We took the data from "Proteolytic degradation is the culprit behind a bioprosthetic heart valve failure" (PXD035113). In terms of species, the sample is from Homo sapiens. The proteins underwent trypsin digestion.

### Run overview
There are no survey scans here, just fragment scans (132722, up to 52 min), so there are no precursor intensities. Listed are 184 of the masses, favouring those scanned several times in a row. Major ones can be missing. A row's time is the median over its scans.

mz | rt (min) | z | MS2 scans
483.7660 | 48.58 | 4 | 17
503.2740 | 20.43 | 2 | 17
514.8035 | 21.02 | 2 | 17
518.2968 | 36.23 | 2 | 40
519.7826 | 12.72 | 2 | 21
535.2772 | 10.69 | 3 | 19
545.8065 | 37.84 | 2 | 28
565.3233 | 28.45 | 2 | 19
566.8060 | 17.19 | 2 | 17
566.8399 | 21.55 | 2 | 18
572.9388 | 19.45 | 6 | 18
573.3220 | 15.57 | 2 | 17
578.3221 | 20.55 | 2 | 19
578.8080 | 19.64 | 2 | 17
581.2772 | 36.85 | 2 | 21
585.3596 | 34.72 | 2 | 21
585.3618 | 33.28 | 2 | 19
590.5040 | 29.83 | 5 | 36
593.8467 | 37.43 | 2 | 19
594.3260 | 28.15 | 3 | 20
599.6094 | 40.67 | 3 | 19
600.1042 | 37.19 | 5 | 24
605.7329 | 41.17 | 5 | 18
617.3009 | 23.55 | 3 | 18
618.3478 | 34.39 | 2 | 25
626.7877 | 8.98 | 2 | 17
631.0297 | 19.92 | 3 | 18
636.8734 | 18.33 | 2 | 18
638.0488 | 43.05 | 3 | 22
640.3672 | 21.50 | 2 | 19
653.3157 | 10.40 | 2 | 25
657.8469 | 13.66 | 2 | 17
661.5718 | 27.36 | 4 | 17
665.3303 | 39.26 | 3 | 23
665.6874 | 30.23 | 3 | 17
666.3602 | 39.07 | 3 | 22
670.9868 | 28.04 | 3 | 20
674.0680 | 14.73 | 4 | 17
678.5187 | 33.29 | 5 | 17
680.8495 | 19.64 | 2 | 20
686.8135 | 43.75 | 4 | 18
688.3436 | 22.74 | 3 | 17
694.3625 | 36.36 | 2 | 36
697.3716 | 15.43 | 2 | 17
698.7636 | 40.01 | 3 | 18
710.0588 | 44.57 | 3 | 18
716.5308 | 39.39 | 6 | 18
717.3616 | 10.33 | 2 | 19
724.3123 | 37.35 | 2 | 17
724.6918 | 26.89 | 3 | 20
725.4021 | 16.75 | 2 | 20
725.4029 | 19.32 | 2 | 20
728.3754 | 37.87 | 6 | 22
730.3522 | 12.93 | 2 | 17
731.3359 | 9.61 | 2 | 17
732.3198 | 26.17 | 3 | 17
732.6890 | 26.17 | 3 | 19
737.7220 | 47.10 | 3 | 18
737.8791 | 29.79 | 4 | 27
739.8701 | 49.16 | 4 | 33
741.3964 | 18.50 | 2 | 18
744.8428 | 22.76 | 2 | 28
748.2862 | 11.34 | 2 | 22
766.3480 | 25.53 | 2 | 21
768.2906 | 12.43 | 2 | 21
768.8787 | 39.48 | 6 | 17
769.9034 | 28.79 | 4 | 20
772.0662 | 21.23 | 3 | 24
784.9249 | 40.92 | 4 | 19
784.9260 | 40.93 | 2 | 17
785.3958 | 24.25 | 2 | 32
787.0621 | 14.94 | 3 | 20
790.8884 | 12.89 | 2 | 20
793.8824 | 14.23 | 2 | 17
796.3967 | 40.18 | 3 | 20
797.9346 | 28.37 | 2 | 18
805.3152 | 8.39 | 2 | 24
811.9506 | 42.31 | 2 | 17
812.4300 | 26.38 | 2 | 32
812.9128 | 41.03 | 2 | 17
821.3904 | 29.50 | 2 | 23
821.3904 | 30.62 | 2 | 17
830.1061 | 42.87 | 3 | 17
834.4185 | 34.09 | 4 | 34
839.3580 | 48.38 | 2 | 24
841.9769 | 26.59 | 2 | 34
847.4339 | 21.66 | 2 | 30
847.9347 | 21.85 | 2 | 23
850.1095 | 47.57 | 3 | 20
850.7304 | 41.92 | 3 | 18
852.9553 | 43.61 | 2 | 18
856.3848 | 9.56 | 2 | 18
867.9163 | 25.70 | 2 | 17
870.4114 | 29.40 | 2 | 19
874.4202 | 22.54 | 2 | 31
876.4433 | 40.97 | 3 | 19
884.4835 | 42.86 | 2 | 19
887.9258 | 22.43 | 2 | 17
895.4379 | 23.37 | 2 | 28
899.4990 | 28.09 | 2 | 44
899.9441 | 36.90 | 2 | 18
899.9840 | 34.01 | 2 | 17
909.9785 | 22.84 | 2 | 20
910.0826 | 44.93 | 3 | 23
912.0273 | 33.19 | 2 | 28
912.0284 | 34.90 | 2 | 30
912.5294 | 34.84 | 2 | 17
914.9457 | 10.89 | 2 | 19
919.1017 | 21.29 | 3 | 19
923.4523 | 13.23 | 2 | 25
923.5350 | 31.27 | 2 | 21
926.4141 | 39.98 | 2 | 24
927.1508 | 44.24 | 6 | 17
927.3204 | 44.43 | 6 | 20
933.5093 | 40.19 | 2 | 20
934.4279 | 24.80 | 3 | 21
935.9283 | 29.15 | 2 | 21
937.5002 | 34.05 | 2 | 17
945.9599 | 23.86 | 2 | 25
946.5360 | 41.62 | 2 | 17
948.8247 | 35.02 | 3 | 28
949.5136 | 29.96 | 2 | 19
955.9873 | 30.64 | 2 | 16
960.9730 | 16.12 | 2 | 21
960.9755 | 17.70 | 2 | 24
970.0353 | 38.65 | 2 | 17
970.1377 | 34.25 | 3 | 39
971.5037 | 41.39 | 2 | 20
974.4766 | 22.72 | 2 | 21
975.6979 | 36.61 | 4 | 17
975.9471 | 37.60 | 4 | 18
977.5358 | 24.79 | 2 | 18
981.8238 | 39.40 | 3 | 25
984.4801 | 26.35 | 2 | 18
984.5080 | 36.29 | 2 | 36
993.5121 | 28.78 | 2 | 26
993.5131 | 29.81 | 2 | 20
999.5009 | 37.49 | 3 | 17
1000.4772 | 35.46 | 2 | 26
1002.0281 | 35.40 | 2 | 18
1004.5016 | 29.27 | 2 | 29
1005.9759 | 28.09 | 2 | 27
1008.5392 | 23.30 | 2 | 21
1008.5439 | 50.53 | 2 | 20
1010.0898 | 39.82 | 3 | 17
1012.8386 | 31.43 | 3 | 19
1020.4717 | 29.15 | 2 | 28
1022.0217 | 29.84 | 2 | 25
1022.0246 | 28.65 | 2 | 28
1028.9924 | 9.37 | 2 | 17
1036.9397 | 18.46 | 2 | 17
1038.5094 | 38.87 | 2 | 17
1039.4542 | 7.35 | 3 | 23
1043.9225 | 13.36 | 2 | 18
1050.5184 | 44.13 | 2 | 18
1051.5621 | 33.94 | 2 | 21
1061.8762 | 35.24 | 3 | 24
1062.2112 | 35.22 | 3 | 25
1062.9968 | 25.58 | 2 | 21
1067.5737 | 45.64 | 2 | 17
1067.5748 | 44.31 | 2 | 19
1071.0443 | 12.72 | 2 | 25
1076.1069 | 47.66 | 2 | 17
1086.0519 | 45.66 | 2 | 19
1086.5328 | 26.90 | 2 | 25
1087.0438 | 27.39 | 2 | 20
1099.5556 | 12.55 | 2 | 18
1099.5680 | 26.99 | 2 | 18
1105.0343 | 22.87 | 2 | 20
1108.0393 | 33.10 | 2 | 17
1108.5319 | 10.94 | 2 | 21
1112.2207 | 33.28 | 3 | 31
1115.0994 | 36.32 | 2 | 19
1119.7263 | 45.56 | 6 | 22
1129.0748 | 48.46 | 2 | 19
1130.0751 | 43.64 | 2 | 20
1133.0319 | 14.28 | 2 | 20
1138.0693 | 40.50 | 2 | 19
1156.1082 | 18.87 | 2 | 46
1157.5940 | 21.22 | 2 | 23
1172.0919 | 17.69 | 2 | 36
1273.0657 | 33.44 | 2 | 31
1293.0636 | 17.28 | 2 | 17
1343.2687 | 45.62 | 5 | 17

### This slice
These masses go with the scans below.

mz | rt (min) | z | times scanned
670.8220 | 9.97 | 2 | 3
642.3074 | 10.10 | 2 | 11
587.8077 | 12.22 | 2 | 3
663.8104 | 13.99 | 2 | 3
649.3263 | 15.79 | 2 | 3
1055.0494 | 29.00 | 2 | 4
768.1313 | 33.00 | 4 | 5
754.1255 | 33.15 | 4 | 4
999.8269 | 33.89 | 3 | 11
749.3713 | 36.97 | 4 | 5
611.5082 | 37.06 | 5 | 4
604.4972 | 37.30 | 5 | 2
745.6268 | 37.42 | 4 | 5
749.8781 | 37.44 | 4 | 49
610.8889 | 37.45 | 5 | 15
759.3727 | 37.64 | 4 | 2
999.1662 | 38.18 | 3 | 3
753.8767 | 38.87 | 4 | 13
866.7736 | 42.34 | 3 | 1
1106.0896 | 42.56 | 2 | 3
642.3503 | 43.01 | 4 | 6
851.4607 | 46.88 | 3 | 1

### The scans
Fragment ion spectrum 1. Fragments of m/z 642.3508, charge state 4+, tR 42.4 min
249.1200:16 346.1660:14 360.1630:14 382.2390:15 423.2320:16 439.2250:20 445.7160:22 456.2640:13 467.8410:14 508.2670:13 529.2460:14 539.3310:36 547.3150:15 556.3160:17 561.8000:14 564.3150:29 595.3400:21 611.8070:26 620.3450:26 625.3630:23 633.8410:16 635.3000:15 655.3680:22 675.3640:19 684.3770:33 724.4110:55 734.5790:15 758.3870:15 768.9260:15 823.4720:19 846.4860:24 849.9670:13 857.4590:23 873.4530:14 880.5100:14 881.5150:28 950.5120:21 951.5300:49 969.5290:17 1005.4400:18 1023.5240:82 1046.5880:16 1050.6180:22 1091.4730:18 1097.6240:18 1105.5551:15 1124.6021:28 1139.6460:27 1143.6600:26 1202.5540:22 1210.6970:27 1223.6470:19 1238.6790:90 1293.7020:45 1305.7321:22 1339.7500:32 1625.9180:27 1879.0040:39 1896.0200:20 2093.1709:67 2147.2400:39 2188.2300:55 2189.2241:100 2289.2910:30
Likeliest peptide: EFTPPVQAAYQK[Carbamidomethyl]VVAGVANALAHK - 35%
Interpreted peaks: 249.1200 = a2, 539.3310 = y5, 564.3150 = internal PPVQAA, 724.4110 = y7, 823.4720 = y8, 880.5100 = y9, 951.5300 = y10, 1046.5880 = y20^2, 1050.6180 = y11, 1625.9180 = y15, 1879.0040 = y18-NH3, 1896.0200 = y18, 2189.2241 = y21

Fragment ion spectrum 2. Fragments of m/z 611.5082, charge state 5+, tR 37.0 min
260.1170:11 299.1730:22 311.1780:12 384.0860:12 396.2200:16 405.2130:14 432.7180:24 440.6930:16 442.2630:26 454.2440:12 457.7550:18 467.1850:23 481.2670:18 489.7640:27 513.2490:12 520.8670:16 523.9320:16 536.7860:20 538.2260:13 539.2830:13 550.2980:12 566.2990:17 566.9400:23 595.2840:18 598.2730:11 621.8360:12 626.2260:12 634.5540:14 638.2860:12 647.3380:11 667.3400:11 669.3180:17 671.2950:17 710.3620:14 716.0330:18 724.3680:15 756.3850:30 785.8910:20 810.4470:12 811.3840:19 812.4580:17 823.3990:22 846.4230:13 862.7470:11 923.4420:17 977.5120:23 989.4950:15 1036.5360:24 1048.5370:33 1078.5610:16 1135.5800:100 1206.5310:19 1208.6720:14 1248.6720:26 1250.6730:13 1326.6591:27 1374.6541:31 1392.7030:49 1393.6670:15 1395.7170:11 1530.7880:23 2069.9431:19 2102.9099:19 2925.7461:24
Likeliest peptide: VADALTNAVAHVDDMPNALSALSDLH[Carbamidomethyl]AHK - 15%; VADALTNAVAHVDDMPNALSALSDLHAH[Carbamidomethyl]K - 15%; VADALTNAVAHVDDMPNALSALSD[Carbamidomethyl]LHAHK - 5%
Too few site-determining ions to place the modification firmly.
Interpreted peaks (first sequence): 396.2200 = internal PNAL, 432.7180 = y7^2, 467.1850 = internal HVDD, 667.3400 = b7-H2O, 756.3850 = b8, 846.4230 = y7-H2O, 977.5120 = y8, 1048.5370 = y9, 1135.5800 = y10, 1248.6720 = y11, 1374.6541 = b14-H2O, 1530.7880 = y14

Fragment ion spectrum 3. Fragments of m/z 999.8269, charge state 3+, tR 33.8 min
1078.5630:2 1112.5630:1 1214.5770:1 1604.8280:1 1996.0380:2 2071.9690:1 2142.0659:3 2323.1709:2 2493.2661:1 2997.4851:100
Likeliest peptide: VADALTN[Deamidated]AVAHVDDMPNALSALSDLHAHK - 35%; VADALTNAVAHVDDMPN[Deamidated]ALSALSDLHAHK - 5%
Too few site-determining ions to place the modification firmly.
Interpreted peaks (first sequence): 1078.5630 = y10, 1112.5630 = y21-NH3^2, 1604.8280 = y15, 2142.0659 = y20, 2997.4851 = p

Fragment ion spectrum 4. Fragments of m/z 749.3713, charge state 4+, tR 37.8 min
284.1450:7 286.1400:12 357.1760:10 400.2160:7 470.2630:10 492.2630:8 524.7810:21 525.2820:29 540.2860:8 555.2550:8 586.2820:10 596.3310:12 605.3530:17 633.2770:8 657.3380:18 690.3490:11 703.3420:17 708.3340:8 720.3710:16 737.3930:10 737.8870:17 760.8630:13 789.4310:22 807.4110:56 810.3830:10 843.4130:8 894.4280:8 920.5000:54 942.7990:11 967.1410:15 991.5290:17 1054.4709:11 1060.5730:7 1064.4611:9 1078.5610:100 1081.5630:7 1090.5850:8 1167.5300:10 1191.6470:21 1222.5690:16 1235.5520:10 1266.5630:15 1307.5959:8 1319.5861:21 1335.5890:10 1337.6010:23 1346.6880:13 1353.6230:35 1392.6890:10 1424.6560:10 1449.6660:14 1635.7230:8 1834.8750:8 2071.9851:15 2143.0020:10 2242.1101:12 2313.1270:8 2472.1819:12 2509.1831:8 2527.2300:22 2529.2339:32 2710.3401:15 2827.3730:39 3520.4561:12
Likeliest peptide: VADALT[Dehydrated]NAVAHVDDM[Oxidation]PNALSALSDLHAHK - 10%; VADALTNAVAHVD[Dehydrated]DM[Oxidation]PNALSALSDLHAHK - 10%; VADALTNAVAHVDD[Dehydrated]M[Oxidation]PNALSALSDLHAHK - 10%; VADALT[Dehydrated]NAVAH[Oxidation]VDDMPNALSALSDLHAHK - 5%
Too few site-determining ions to place the modification firmly.
Interpreted peaks (first sequence): 286.1400 = b3, 357.1760 = b4, 470.2630 = b5, 492.2630 = y4, 596.3310 = y11^2, 605.3530 = y5, 703.3420 = y6-NH3, 720.3710 = y6, 737.3930 = y14^2, 807.4110 = y7, 920.5000 = y8, 991.5290 = y9, 1078.5610 = y10, 1191.6470 = y11

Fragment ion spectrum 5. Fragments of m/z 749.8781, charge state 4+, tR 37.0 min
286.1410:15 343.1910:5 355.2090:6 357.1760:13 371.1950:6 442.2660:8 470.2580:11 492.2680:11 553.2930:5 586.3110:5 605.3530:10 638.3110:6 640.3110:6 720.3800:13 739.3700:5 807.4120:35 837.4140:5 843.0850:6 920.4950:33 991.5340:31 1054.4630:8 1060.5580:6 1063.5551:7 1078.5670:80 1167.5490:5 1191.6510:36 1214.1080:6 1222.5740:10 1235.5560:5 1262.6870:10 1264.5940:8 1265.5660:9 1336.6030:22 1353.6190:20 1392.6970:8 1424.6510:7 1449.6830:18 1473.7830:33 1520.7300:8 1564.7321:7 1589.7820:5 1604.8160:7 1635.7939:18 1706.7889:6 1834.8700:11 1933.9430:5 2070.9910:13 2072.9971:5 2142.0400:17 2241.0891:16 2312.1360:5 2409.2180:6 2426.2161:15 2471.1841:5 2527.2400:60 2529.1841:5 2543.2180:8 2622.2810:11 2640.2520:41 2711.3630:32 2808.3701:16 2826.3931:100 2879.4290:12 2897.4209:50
Likeliest peptide: VADALTNAVAHVDDMPNALSALSDLHAHK - 99%
Interpreted peaks: 286.1410 = b3, 355.2090 = y3, 357.1760 = b4, 371.1950 = internal ADAL, 442.2660 = a5, 470.2580 = b5, 492.2680 = y4, 553.2930 = b6-H2O, 605.3530 = y5, 720.3800 = y6, 739.3700 = b8-NH3, 807.4120 = y7, 843.0850 = y24^3, 920.4950 = y8, 991.5340 = y9, 1060.5580 = y10-H2O, 1063.5551 = b11, 1078.5670 = y10, 1191.6510 = y11, 1262.6870 = y12, 1473.7830 = y14, 1604.8160 = y15, 1834.8700 = y17, 1933.9430 = y18, 2070.9910 = y19, 2142.0400 = y20, 2312.1360 = y22, 2527.2400 = y24, 2711.3630 = y26, 2808.3701 = y27-H2O, 2826.3931 = y27, 2879.4290 = y28-H2O, 2897.4209 = y28

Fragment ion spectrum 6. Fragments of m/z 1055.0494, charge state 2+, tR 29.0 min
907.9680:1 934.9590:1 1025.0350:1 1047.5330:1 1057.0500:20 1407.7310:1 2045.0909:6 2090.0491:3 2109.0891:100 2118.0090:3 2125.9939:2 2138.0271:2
Likeliest peptide: KIYPTVNC[Carbamidomethyl]QPLGM[Oxidation]ISLMK - 35%; KIYPTVNC[Carbamidomethyl]QPLGMISLM[Oxidation]K - 25%
Too few site-determining ions to place the modification firmly.
Interpreted peaks (first sequence): 907.9680 = b16-NH3^2, 2109.0891 = p

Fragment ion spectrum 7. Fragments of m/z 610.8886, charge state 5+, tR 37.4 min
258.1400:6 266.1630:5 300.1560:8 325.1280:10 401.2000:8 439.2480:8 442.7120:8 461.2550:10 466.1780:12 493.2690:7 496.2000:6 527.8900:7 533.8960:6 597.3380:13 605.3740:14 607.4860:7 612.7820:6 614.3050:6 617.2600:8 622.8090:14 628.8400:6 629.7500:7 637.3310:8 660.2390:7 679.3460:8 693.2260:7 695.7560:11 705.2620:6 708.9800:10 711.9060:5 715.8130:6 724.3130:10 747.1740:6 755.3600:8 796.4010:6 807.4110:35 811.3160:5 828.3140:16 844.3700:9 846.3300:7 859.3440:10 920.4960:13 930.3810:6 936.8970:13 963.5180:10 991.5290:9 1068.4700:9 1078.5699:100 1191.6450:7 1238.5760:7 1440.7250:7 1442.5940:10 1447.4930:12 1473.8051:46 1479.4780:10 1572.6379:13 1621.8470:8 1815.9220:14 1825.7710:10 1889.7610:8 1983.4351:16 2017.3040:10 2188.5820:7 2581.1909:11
Likeliest peptide: VADALTNAVAHVDDM[Oxidation]PNALSALSDLHAHK + a calcium ion in place of two protons (+37.947 Da) (site open) - 30%; VADALTNAVAHVDDMP[Oxidation]NALSALSDLHAHK with a calcium ion in place of two protons (+37.947 Da); the site is not settled - 10%
Too few site-determining ions to place the modification firmly.
Interpreted peaks (first sequence): 258.1400 = a3, 266.1630 = y2-H2O, 300.1560 = internal DAL, 401.2000 = internal DALT, 607.4860 = p-NH3^5, 708.9800 = y19^3, 715.8130 = b14^2, 807.4110 = y7, 920.4960 = y8, 930.3810 = b18^2, 991.5290 = y9, 1078.5699 = y10, 1191.6450 = y11, 1473.8051 = y14, 2581.1909 = y24

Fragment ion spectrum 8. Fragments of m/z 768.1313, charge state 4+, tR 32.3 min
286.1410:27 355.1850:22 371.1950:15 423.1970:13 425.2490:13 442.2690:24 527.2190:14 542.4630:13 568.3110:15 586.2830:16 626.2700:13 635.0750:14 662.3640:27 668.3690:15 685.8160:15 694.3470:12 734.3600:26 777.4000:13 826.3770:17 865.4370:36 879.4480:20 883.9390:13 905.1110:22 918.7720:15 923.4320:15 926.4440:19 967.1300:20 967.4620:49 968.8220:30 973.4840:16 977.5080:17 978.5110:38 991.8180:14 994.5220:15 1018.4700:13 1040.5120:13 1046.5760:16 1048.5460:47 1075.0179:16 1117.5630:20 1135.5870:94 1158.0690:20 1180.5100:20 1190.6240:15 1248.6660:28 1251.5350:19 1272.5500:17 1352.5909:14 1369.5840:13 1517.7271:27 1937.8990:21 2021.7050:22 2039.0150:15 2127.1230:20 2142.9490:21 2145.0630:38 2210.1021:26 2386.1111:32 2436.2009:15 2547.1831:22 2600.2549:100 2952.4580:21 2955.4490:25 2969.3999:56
Likeliest peptide: VADALTNAVAHVDDM[Oxidation]PNALSALSDLH[Carbamidomethyl]AHK - 15%; VADALTNAVAHVDDM[Oxidation]PNALSALSDLHAH[Carbamidomethyl]K - 15%
Too few site-determining ions to place the modification firmly.
Interpreted peaks (first sequence): 286.1410 = b3, 423.1970 = internal DLH[Carbamidomethyl], 662.3640 = y5, 777.4000 = y6, 905.1110 = y25^3, 967.1300 = y27^3, 967.4620 = y27^3 13C, 977.5080 = y8, 1048.5460 = y9, 1117.5630 = y10-H2O, 1135.5870 = y10, 1248.6660 = y11, 2600.2549 = y24, 2952.4580 = y28-H2O

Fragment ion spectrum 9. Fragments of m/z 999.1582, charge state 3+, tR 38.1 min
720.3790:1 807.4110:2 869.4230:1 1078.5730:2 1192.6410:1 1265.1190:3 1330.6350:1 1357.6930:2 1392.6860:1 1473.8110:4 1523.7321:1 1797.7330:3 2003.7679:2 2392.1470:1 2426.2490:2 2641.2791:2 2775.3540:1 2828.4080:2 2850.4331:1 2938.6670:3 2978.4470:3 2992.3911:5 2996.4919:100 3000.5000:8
Likeliest peptide: VADALTNAVAHVDDMP[Oxidation]N[Ammonia-loss]ALSALSDLHAHK - 25%; VADALTNAVAHVDDM[Oxidation]PN[Ammonia-loss]ALSALSDLHAHK - 10%
Too few site-determining ions to place the modification firmly.
Interpreted peaks (first sequence): 720.3790 = y6, 807.4110 = y7, 1078.5730 = y10, 1392.6860 = b14, 1523.7321 = b15, 2641.2791 = b26

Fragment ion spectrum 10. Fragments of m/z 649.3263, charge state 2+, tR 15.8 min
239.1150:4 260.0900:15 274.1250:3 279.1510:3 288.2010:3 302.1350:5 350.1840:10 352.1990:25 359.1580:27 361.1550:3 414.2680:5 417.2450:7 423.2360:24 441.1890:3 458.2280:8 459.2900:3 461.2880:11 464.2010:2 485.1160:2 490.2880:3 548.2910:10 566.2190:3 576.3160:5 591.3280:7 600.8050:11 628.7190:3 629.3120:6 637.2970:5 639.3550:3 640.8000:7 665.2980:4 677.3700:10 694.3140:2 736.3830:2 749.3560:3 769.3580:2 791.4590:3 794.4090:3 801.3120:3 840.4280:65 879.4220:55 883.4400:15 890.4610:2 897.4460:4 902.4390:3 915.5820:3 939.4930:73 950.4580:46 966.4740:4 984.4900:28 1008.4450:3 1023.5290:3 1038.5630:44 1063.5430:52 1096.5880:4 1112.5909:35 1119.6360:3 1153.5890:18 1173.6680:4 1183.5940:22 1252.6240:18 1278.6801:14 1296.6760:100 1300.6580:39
Likeliest peptide: [Carbamidomethyl]-SDVVYTDWKK - 35%; SD[Carbamidomethyl]VVYTDWKK - 25%
Too few site-determining ions to place the modification firmly.
Interpreted peaks (first sequence): 260.0900 = b2, 359.1580 = b3, 458.2280 = b4, 461.2880 = y3, 576.3160 = y4, 677.3700 = y5, 840.4280 = y6, 939.4930 = y7, 1038.5630 = y8, 1153.5890 = y9

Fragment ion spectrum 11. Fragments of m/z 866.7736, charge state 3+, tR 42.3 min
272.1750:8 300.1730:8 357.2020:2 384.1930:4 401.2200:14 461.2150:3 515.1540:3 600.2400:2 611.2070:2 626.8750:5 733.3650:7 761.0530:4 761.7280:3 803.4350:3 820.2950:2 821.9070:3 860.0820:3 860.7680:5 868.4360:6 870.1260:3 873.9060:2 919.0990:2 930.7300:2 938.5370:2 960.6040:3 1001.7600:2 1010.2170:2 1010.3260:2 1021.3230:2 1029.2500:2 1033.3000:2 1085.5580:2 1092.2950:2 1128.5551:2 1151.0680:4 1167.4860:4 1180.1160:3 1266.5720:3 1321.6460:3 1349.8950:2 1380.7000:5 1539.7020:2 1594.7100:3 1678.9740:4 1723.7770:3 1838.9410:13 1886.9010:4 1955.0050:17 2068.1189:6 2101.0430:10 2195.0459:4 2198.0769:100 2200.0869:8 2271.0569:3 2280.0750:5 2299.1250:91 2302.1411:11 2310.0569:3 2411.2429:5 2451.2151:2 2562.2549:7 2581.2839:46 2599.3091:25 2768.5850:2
Likeliest peptide: WLTPFDPVFTEVDTFHLDKYK - 90%
Interpreted peaks: 272.1750 = a2, 300.1730 = b2, 401.2200 = b3, 733.3650 = y18^3, 803.4350 = y6, 821.9070 = y13^2, 860.7680 = p-H2O^3, 1085.5580 = b9-H2O, 1838.9410 = y15, 2101.0430 = y17, 2198.0769 = y18, 2299.1250 = y19

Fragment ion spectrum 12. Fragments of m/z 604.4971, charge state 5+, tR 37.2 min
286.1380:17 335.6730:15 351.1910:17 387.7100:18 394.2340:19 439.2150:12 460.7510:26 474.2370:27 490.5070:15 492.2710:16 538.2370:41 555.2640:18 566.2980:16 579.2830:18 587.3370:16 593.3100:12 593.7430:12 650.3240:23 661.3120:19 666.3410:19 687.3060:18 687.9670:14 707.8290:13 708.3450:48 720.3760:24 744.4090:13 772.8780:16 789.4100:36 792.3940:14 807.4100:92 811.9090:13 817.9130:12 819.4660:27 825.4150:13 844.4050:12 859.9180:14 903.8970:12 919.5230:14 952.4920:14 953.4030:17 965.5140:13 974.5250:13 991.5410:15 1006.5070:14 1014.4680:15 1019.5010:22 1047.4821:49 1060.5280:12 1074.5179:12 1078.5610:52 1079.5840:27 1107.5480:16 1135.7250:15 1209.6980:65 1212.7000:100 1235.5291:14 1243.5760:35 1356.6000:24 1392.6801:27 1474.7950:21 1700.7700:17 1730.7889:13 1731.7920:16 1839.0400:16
Likeliest peptide: VADALTNAVAHVDDMPNALSALSDLHAHK, carrying a sodium ion in place of a proton (+21.982 Da) at an undetermined site - 40%
Interpreted peaks: 286.1380 = b3, 460.7510 = y8^2, 492.2710 = y4, 650.3240 = b13^2, 707.8290 = b14^2, 720.3760 = y6, 789.4100 = y7-H2O, 807.4100 = y7, 991.5410 = y9, 1014.4680 = b20^2, 1078.5610 = y10

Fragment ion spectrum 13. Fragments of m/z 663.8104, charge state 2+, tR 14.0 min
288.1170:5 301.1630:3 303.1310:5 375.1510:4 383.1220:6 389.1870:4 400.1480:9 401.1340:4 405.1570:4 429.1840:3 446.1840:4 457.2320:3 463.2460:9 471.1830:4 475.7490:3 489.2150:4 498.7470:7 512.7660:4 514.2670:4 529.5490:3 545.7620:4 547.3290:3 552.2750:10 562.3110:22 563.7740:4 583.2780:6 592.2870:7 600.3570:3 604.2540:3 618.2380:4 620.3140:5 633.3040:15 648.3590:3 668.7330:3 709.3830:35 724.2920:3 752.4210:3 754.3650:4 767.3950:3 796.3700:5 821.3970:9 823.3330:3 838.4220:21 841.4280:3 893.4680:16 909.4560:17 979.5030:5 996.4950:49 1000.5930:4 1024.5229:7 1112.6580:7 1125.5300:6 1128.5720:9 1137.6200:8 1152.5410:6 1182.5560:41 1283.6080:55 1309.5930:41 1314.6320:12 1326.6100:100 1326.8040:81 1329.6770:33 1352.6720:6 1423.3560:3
Likeliest peptide: [Carbamyl]-TGESAEFVC[Carbamidomethyl]KR - 75%
Interpreted peaks: 288.1170 = internal ESA, 303.1310 = a3, 400.1480 = b4-H2O, 463.2460 = y3, 471.1830 = b5-H2O, 498.7470 = y8^2, 562.3110 = y4, 583.2780 = y10-NH3^2, 618.2380 = b6, 709.3830 = y5, 821.3970 = y6-NH3, 838.4220 = y6, 909.4560 = y7, 996.4950 = y8, 1125.5300 = y9, 1182.5560 = y10, 1326.6100 = p

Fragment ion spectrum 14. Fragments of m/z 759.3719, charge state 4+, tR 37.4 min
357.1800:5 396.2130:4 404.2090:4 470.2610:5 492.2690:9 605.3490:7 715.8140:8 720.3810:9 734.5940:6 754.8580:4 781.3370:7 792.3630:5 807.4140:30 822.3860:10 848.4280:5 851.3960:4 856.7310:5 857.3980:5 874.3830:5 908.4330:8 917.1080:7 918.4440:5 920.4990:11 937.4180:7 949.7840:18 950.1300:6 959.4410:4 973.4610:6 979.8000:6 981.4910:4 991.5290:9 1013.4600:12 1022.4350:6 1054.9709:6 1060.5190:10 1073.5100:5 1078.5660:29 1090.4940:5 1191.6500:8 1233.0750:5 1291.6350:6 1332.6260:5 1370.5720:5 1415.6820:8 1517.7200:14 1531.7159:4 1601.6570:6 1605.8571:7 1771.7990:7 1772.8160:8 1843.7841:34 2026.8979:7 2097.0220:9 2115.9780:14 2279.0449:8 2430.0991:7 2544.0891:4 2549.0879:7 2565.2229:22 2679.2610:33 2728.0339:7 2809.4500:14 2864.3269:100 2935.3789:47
Compared with scan 5, this peptide measures about 37.98 Da heavier. Recurring here: that scan's y4, y5, y6, y7, y8, y9, y10 and y11. Shifted by that mass: that scan's y24 to 2565.2229, y27 to 2864.3269, y28 to 2935.3789.
Likeliest peptide: VADALTNAVAHVDDM[Oxidation]PNALSALSDLHAHK with a sodium ion in place of a proton (+21.982 Da); the site is not settled - 75%; VADALTNAVAHVDDMP[Oxidation]NALSALSDLHAHK with a sodium ion in place of a proton (+21.982 Da); the site is not settled - 10%; VADALTNAVAH[Oxidation]VDDMPNALSALSDLHAHK with a sodium ion in place of a proton (+21.982 Da); the site is not settled - 5%
Too few site-determining ions to place the modification firmly.
Interpreted peaks (first sequence): 357.1800 = b4, 404.2090 = y7^2, 470.2610 = b5, 492.2690 = y4, 605.3490 = y5, 720.3810 = y6, 754.8580 = p-H2O^4, 781.3370 = b15^2, 807.4140 = y7, 917.1080 = y26^3, 920.4990 = y8, 991.5290 = y9, 1013.4600 = b20-H2O^2, 1078.5660 = y10, 1090.4940 = y20^2, 1191.6500 = y11, 1772.8160 = b17, 2026.8979 = b20-NH3, 2279.0449 = y21, 2430.0991 = b24, 2565.2229 = y24, 2864.3269 = y27, 2935.3789 = y28

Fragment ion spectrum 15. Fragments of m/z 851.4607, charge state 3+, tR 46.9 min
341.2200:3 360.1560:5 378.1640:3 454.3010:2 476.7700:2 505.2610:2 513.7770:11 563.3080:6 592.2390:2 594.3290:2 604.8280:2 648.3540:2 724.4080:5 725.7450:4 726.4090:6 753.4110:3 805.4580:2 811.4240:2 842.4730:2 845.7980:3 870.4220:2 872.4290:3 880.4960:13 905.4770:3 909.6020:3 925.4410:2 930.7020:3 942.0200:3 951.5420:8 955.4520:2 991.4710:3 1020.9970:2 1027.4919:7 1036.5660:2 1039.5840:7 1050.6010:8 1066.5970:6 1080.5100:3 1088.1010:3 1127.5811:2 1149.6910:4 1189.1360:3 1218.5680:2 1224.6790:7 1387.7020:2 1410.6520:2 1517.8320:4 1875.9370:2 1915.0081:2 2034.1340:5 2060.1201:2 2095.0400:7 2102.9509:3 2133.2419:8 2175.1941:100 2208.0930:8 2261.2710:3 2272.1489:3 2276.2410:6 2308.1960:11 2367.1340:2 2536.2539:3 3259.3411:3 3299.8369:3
Likeliest peptide: EFTPPVQAAYQK[Carbamyl]VVAGVANALAHK - 40%
Interpreted peaks: 360.1560 = b3-H2O, 378.1640 = b3, 724.4080 = y7, 880.4960 = y9, 951.5420 = y10, 1039.5840 = y20^2, 1050.6010 = y11, 1088.1010 = y21^2, 2175.1941 = y21, 2276.2410 = y22

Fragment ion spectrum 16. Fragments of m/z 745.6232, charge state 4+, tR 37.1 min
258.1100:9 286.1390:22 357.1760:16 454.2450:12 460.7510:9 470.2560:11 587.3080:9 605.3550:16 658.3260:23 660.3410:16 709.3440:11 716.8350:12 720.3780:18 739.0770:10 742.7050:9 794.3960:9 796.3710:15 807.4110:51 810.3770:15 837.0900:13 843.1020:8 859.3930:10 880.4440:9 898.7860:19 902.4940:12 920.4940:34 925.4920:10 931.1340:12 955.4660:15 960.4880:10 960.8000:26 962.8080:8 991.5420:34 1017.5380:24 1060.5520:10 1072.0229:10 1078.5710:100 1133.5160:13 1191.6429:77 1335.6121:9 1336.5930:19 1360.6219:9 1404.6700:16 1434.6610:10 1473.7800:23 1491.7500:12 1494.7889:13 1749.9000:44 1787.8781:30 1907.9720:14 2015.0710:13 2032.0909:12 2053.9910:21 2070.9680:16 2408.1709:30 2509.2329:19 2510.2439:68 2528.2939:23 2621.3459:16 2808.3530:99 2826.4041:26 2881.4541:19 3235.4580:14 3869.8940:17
Likeliest peptide: VADALTN[Ammonia-loss]AVAHVDDMPNALSALSDLHAHK - 35%; VADALTNAVAHVDDMPN[Ammonia-loss]ALSALSDLHAHK - 20%
Too few site-determining ions to place the modification firmly.
Interpreted peaks (first sequence): 258.1100 = internal ADA, 286.1390 = b3, 357.1760 = b4, 460.7510 = y8^2, 470.2560 = b5, 605.3550 = y5, 720.3780 = y6, 794.3960 = y15-NH3^2, 807.4110 = y7, 859.3930 = b17^2, 898.7860 = y26^3, 902.4940 = y8-H2O, 920.4940 = y8, 960.8000 = y28^3, 991.5420 = y9, 1060.5520 = y10-H2O, 1078.5710 = y10, 1191.6429 = y11, 1473.7800 = y14, 2053.9910 = y19-NH3, 2070.9680 = y19, 2510.2439 = y24

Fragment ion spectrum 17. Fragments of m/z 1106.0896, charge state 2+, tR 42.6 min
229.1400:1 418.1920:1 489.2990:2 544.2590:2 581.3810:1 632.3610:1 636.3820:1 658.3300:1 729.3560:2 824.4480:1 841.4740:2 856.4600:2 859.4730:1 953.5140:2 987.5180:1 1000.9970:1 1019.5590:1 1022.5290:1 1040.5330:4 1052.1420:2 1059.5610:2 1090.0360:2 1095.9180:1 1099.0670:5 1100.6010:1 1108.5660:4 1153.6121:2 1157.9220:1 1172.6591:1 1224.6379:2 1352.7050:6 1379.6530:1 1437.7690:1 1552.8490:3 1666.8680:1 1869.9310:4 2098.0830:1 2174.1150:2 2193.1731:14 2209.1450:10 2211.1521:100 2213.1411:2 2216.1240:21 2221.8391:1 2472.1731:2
Likeliest peptide: INLGFNSIQALSETSFAGLTK - 90%
Interpreted peaks: 489.2990 = y5, 636.3820 = y6, 729.3560 = b7-NH3, 824.4480 = y8, 859.4730 = b8, 987.5180 = b9, 1022.5290 = y10-H2O, 1040.5330 = y10, 1153.6121 = y11, 1224.6379 = y12, 1352.7050 = y13, 1552.8490 = y15, 1666.8680 = y16, 2098.0830 = y20

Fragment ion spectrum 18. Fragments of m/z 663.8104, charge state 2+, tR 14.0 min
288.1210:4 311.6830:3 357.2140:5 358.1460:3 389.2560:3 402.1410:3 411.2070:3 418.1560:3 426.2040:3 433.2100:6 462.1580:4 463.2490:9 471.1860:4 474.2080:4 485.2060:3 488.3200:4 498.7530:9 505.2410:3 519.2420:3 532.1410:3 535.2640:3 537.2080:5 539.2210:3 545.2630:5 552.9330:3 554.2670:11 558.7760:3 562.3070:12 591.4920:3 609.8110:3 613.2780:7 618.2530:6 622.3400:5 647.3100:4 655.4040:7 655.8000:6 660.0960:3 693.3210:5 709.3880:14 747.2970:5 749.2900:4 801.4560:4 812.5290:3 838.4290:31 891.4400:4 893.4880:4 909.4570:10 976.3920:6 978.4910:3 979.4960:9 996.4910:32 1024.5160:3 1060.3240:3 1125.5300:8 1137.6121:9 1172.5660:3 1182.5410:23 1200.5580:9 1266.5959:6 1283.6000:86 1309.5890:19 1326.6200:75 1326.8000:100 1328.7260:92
Likeliest peptide: [Carbamyl]-TGESAEFVC[Carbamidomethyl]KR - 70%
Interpreted peaks: 288.1210 = internal ESA, 411.2070 = y6-NH3^2, 418.1560 = b4, 463.2490 = y3, 471.1860 = b5-H2O, 498.7530 = y8^2, 554.2670 = y9-H2O^2, 562.3070 = y4, 709.3880 = y5, 747.2970 = b7-H2O, 838.4290 = y6, 891.4400 = y7-H2O, 909.4570 = y7, 978.4910 = y8-H2O, 996.4910 = y8, 1125.5300 = y9, 1182.5410 = y10

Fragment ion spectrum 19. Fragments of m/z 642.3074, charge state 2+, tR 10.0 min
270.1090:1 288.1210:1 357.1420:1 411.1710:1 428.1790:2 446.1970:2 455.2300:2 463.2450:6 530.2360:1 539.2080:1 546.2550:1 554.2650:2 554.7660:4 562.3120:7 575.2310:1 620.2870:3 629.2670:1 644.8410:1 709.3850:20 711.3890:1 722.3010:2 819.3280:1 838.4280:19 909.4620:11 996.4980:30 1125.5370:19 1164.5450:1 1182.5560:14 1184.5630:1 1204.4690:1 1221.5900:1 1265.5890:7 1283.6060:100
Likeliest peptide: TGESAEFVC[Carbamidomethyl]KR - 99%
Interpreted peaks: 270.1090 = b3-H2O, 288.1210 = b3, 357.1420 = b4-H2O, 428.1790 = b5-H2O, 446.1970 = b5, 455.2300 = y7^2, 463.2450 = y3, 546.2550 = b10-H2O^2, 554.2650 = y9-H2O^2, 554.7660 = y9-NH3^2, 562.3120 = y4, 575.2310 = b6, 709.3850 = y5, 722.3010 = b7, 838.4280 = y6, 909.4620 = y7, 996.4980 = y8, 1125.5370 = y9, 1164.5450 = y10-H2O, 1182.5560 = y10, 1283.6060 = p

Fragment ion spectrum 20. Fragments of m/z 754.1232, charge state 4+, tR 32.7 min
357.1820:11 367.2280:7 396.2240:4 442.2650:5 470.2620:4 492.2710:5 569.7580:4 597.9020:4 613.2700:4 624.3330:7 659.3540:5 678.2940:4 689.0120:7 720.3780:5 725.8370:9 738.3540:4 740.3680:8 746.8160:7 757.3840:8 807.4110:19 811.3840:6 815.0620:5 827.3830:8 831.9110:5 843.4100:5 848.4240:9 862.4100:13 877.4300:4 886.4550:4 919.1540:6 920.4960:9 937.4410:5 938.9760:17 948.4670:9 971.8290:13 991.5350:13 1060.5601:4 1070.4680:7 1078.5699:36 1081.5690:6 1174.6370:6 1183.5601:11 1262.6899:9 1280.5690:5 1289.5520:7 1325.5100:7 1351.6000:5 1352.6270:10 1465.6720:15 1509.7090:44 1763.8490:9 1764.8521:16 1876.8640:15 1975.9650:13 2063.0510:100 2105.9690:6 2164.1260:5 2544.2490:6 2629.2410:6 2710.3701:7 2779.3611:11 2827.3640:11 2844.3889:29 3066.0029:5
Relative to scan 5, this peptide measures about 16.98 Da heavier. Shared peaks include scan 5's b5, y4, y6, y7, y8, y9, y10 and y12. Moved by the same mass: that scan's y24 to 2544.2490.
Likeliest peptide: VADALTN[Deamidated]AVAHVDDM[Oxidation]PNALSALSDLHAHK - 60%; VADALTN[Deamidated]AVAHVDDMP[Oxidation]NALSALSDLHAHK - 15%; VADALTNAVAHVDDM[Oxidation]PN[Deamidated]ALSALSDLHAHK - 5%; VADALTN[Deamidated]AVAH[Oxidation]VDDMPNALSALSDLHAHK - 5%
Too few site-determining ions to place the modification firmly.
Interpreted peaks (first sequence): 357.1820 = b4, 396.2240 = internal PNAL, 442.2650 = a5, 470.2620 = b5, 492.2710 = y4, 720.3780 = y6, 757.3840 = b8, 807.4110 = y7, 815.0620 = y23^3, 886.4550 = y25^3, 920.4960 = y8, 948.4670 = y27^3, 991.5350 = y9, 1060.5601 = y10-H2O, 1078.5699 = y10, 1174.6370 = y11-NH3, 1262.6899 = y12, 2544.2490 = y24, 2710.3701 = y26-H2O, 2779.3611 = y27-CH4SO

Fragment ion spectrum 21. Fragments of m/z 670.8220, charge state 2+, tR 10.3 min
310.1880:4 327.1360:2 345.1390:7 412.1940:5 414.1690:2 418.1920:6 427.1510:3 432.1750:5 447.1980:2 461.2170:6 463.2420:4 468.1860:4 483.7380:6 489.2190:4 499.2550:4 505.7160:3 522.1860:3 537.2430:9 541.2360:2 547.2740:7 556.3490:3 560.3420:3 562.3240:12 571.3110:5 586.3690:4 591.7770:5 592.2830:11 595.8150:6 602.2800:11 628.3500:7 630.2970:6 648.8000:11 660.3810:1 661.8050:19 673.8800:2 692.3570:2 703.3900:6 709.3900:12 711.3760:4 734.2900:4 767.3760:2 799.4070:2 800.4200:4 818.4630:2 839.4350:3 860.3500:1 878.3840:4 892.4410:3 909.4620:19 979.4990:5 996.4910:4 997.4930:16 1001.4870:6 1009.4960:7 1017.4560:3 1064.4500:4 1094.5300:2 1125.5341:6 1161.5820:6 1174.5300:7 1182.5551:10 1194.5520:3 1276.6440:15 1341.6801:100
Against scan 19, the neutral mass is about 57.03 Da heavier. The peaks in common include that scan's y3, y4, y5, y7, y8, y9 and y10.
Likeliest peptide: [Carbamidomethyl]-TGESAEFVC[Carbamidomethyl]KR - 85%
Interpreted peaks: 327.1360 = b3-H2O, 345.1390 = b3, 414.1690 = b4-H2O, 432.1750 = b4, 463.2420 = y3, 562.3240 = y4, 591.7770 = y10^2, 661.8050 = p-H2O^2, 692.3570 = y5-NH3, 709.3900 = y5, 878.3840 = b8, 892.4410 = y7-NH3, 909.4620 = y7, 996.4910 = y8, 1125.5341 = y9, 1182.5551 = y10

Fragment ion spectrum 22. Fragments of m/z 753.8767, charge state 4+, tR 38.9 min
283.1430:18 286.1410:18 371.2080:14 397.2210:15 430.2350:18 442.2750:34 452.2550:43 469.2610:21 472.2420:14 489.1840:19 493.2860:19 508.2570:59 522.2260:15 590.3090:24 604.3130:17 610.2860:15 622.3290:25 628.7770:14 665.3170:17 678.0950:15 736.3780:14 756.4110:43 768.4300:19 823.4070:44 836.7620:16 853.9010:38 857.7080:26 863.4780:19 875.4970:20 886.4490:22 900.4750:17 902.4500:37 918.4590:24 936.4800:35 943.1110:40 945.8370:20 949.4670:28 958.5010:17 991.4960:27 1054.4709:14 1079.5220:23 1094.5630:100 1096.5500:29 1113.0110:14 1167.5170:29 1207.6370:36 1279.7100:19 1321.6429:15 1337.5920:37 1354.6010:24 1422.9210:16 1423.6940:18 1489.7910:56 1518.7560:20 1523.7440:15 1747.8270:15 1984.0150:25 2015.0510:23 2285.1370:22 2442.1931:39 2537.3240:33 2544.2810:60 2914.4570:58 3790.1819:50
Likeliest peptide: VADALTNAVAHVDDMPNALSALSDLHAH[Oxidation]K - 35%; VADALTNAVAHVDDMPNALSALSDLH[Oxidation]AHK - 5%
Too few site-determining ions to place the modification firmly.
Interpreted peaks (first sequence): 283.1430 = y2-NH3, 286.1410 = b3, 371.2080 = y3, 452.2550 = b5-H2O, 508.2570 = y4, 604.3130 = y5-NH3, 736.3780 = y6, 823.4070 = y7, 936.4800 = y8, 1079.5220 = y20^2, 1094.5630 = y10, 1207.6370 = y11, 1321.6429 = b26^2, 1489.7910 = y14, 1523.7440 = b15, 2442.1931 = y23

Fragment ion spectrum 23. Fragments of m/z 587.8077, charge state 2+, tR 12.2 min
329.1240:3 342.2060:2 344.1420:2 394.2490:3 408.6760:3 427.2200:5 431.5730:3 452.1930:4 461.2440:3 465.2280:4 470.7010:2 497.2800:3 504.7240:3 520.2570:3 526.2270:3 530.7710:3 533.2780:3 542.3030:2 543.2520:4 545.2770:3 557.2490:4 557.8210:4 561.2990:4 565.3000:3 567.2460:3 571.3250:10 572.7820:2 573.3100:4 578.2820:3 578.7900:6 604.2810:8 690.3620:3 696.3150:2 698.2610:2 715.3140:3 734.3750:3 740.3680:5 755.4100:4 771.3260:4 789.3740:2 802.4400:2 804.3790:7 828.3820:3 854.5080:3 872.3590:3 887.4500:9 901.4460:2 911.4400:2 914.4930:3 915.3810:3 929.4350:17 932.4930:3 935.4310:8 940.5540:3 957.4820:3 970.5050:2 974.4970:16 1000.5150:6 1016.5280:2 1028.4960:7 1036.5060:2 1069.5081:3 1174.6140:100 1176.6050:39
Likeliest peptide: SLSC[Carbamidomethyl]RPPMVK - 98%
Interpreted peaks: 465.2280 = b8^2, 571.3250 = y5, 604.2810 = b5, 887.4500 = y7, 911.4400 = b8-H2O, 929.4350 = b8, 957.4820 = y8-NH3, 974.4970 = y8, 1028.4960 = b9

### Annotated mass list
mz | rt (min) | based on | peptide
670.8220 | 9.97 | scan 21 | [Carbamidomethyl]-TGESAEFVC[Carbamidomethyl]KR
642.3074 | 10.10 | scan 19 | TGESAEFVC[Carbamidomethyl]KR
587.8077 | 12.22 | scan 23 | SLSC[Carbamidomethyl]RPPMVK
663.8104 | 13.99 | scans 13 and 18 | [Carbamyl]-TGESAEFVC[Carbamidomethyl]KR (uncertain)
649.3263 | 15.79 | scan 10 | [Carbamidomethyl]-SDVVYTDWKK (only a guess)
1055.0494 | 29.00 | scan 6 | KIYPTVNC[Carbamidomethyl]QPLGM[Oxidation]ISLMK (only a guess)
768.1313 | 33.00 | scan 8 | VADALTNAVAHVDDM[Oxidation]PNALSALSDLH[Carbamidomethyl]AHK (only a guess)
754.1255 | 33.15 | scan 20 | VADALTN[Deamidated]AVAHVDDM[Oxidation]PNALSALSDLHAHK (site uncertain)
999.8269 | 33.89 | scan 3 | VADALTN[Deamidated]AVAHVDDMPNALSALSDLHAHK (only a guess)
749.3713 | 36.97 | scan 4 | VADALT[Dehydrated]NAVAHVDDM[Oxidation]PNALSALSDLHAHK (only a guess)
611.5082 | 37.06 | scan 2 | VADALTNAVAHVDDMPNALSALSDLH[Carbamidomethyl]AHK (only a guess)
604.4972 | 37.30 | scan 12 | VADALTNAVAHVDDMPNALSALSDLHAHK plus a sodium ion in place of a proton (+21.982 Da), site not determined (only a guess)
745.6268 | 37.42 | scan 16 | VADALTN[Ammonia-loss]AVAHVDDMPNALSALSDLHAHK (only a guess)
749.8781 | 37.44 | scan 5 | VADALTNAVAHVDDMPNALSALSDLHAHK
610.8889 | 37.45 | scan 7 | VADALTNAVAHVDDM[Oxidation]PNALSALSDLHAHK with a calcium ion in place of two protons (+37.947 Da) (unlocalised) (only a guess)
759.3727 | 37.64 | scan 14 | VADALTNAVAHVDDM[Oxidation]PNALSALSDLHAHK with a sodium ion in place of a proton (+21.982 Da); the site is not settled (site uncertain)
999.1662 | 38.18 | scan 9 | VADALTNAVAHVDDMP[Oxidation]N[Ammonia-loss]ALSALSDLHAHK (only a guess)
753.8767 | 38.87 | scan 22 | VADALTNAVAHVDDMPNALSALSDLHAH[Oxidation]K (only a guess)
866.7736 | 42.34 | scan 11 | WLTPFDPVFTEVDTFHLDKYK
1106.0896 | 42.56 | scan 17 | INLGFNSIQALSETSFAGLTK
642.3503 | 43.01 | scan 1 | EFTPPVQAAYQK[Carbamidomethyl]VVAGVANALAHK (only a guess)
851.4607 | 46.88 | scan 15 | EFTPPVQAAYQK[Carbamyl]VVAGVANALAHK (only a guess)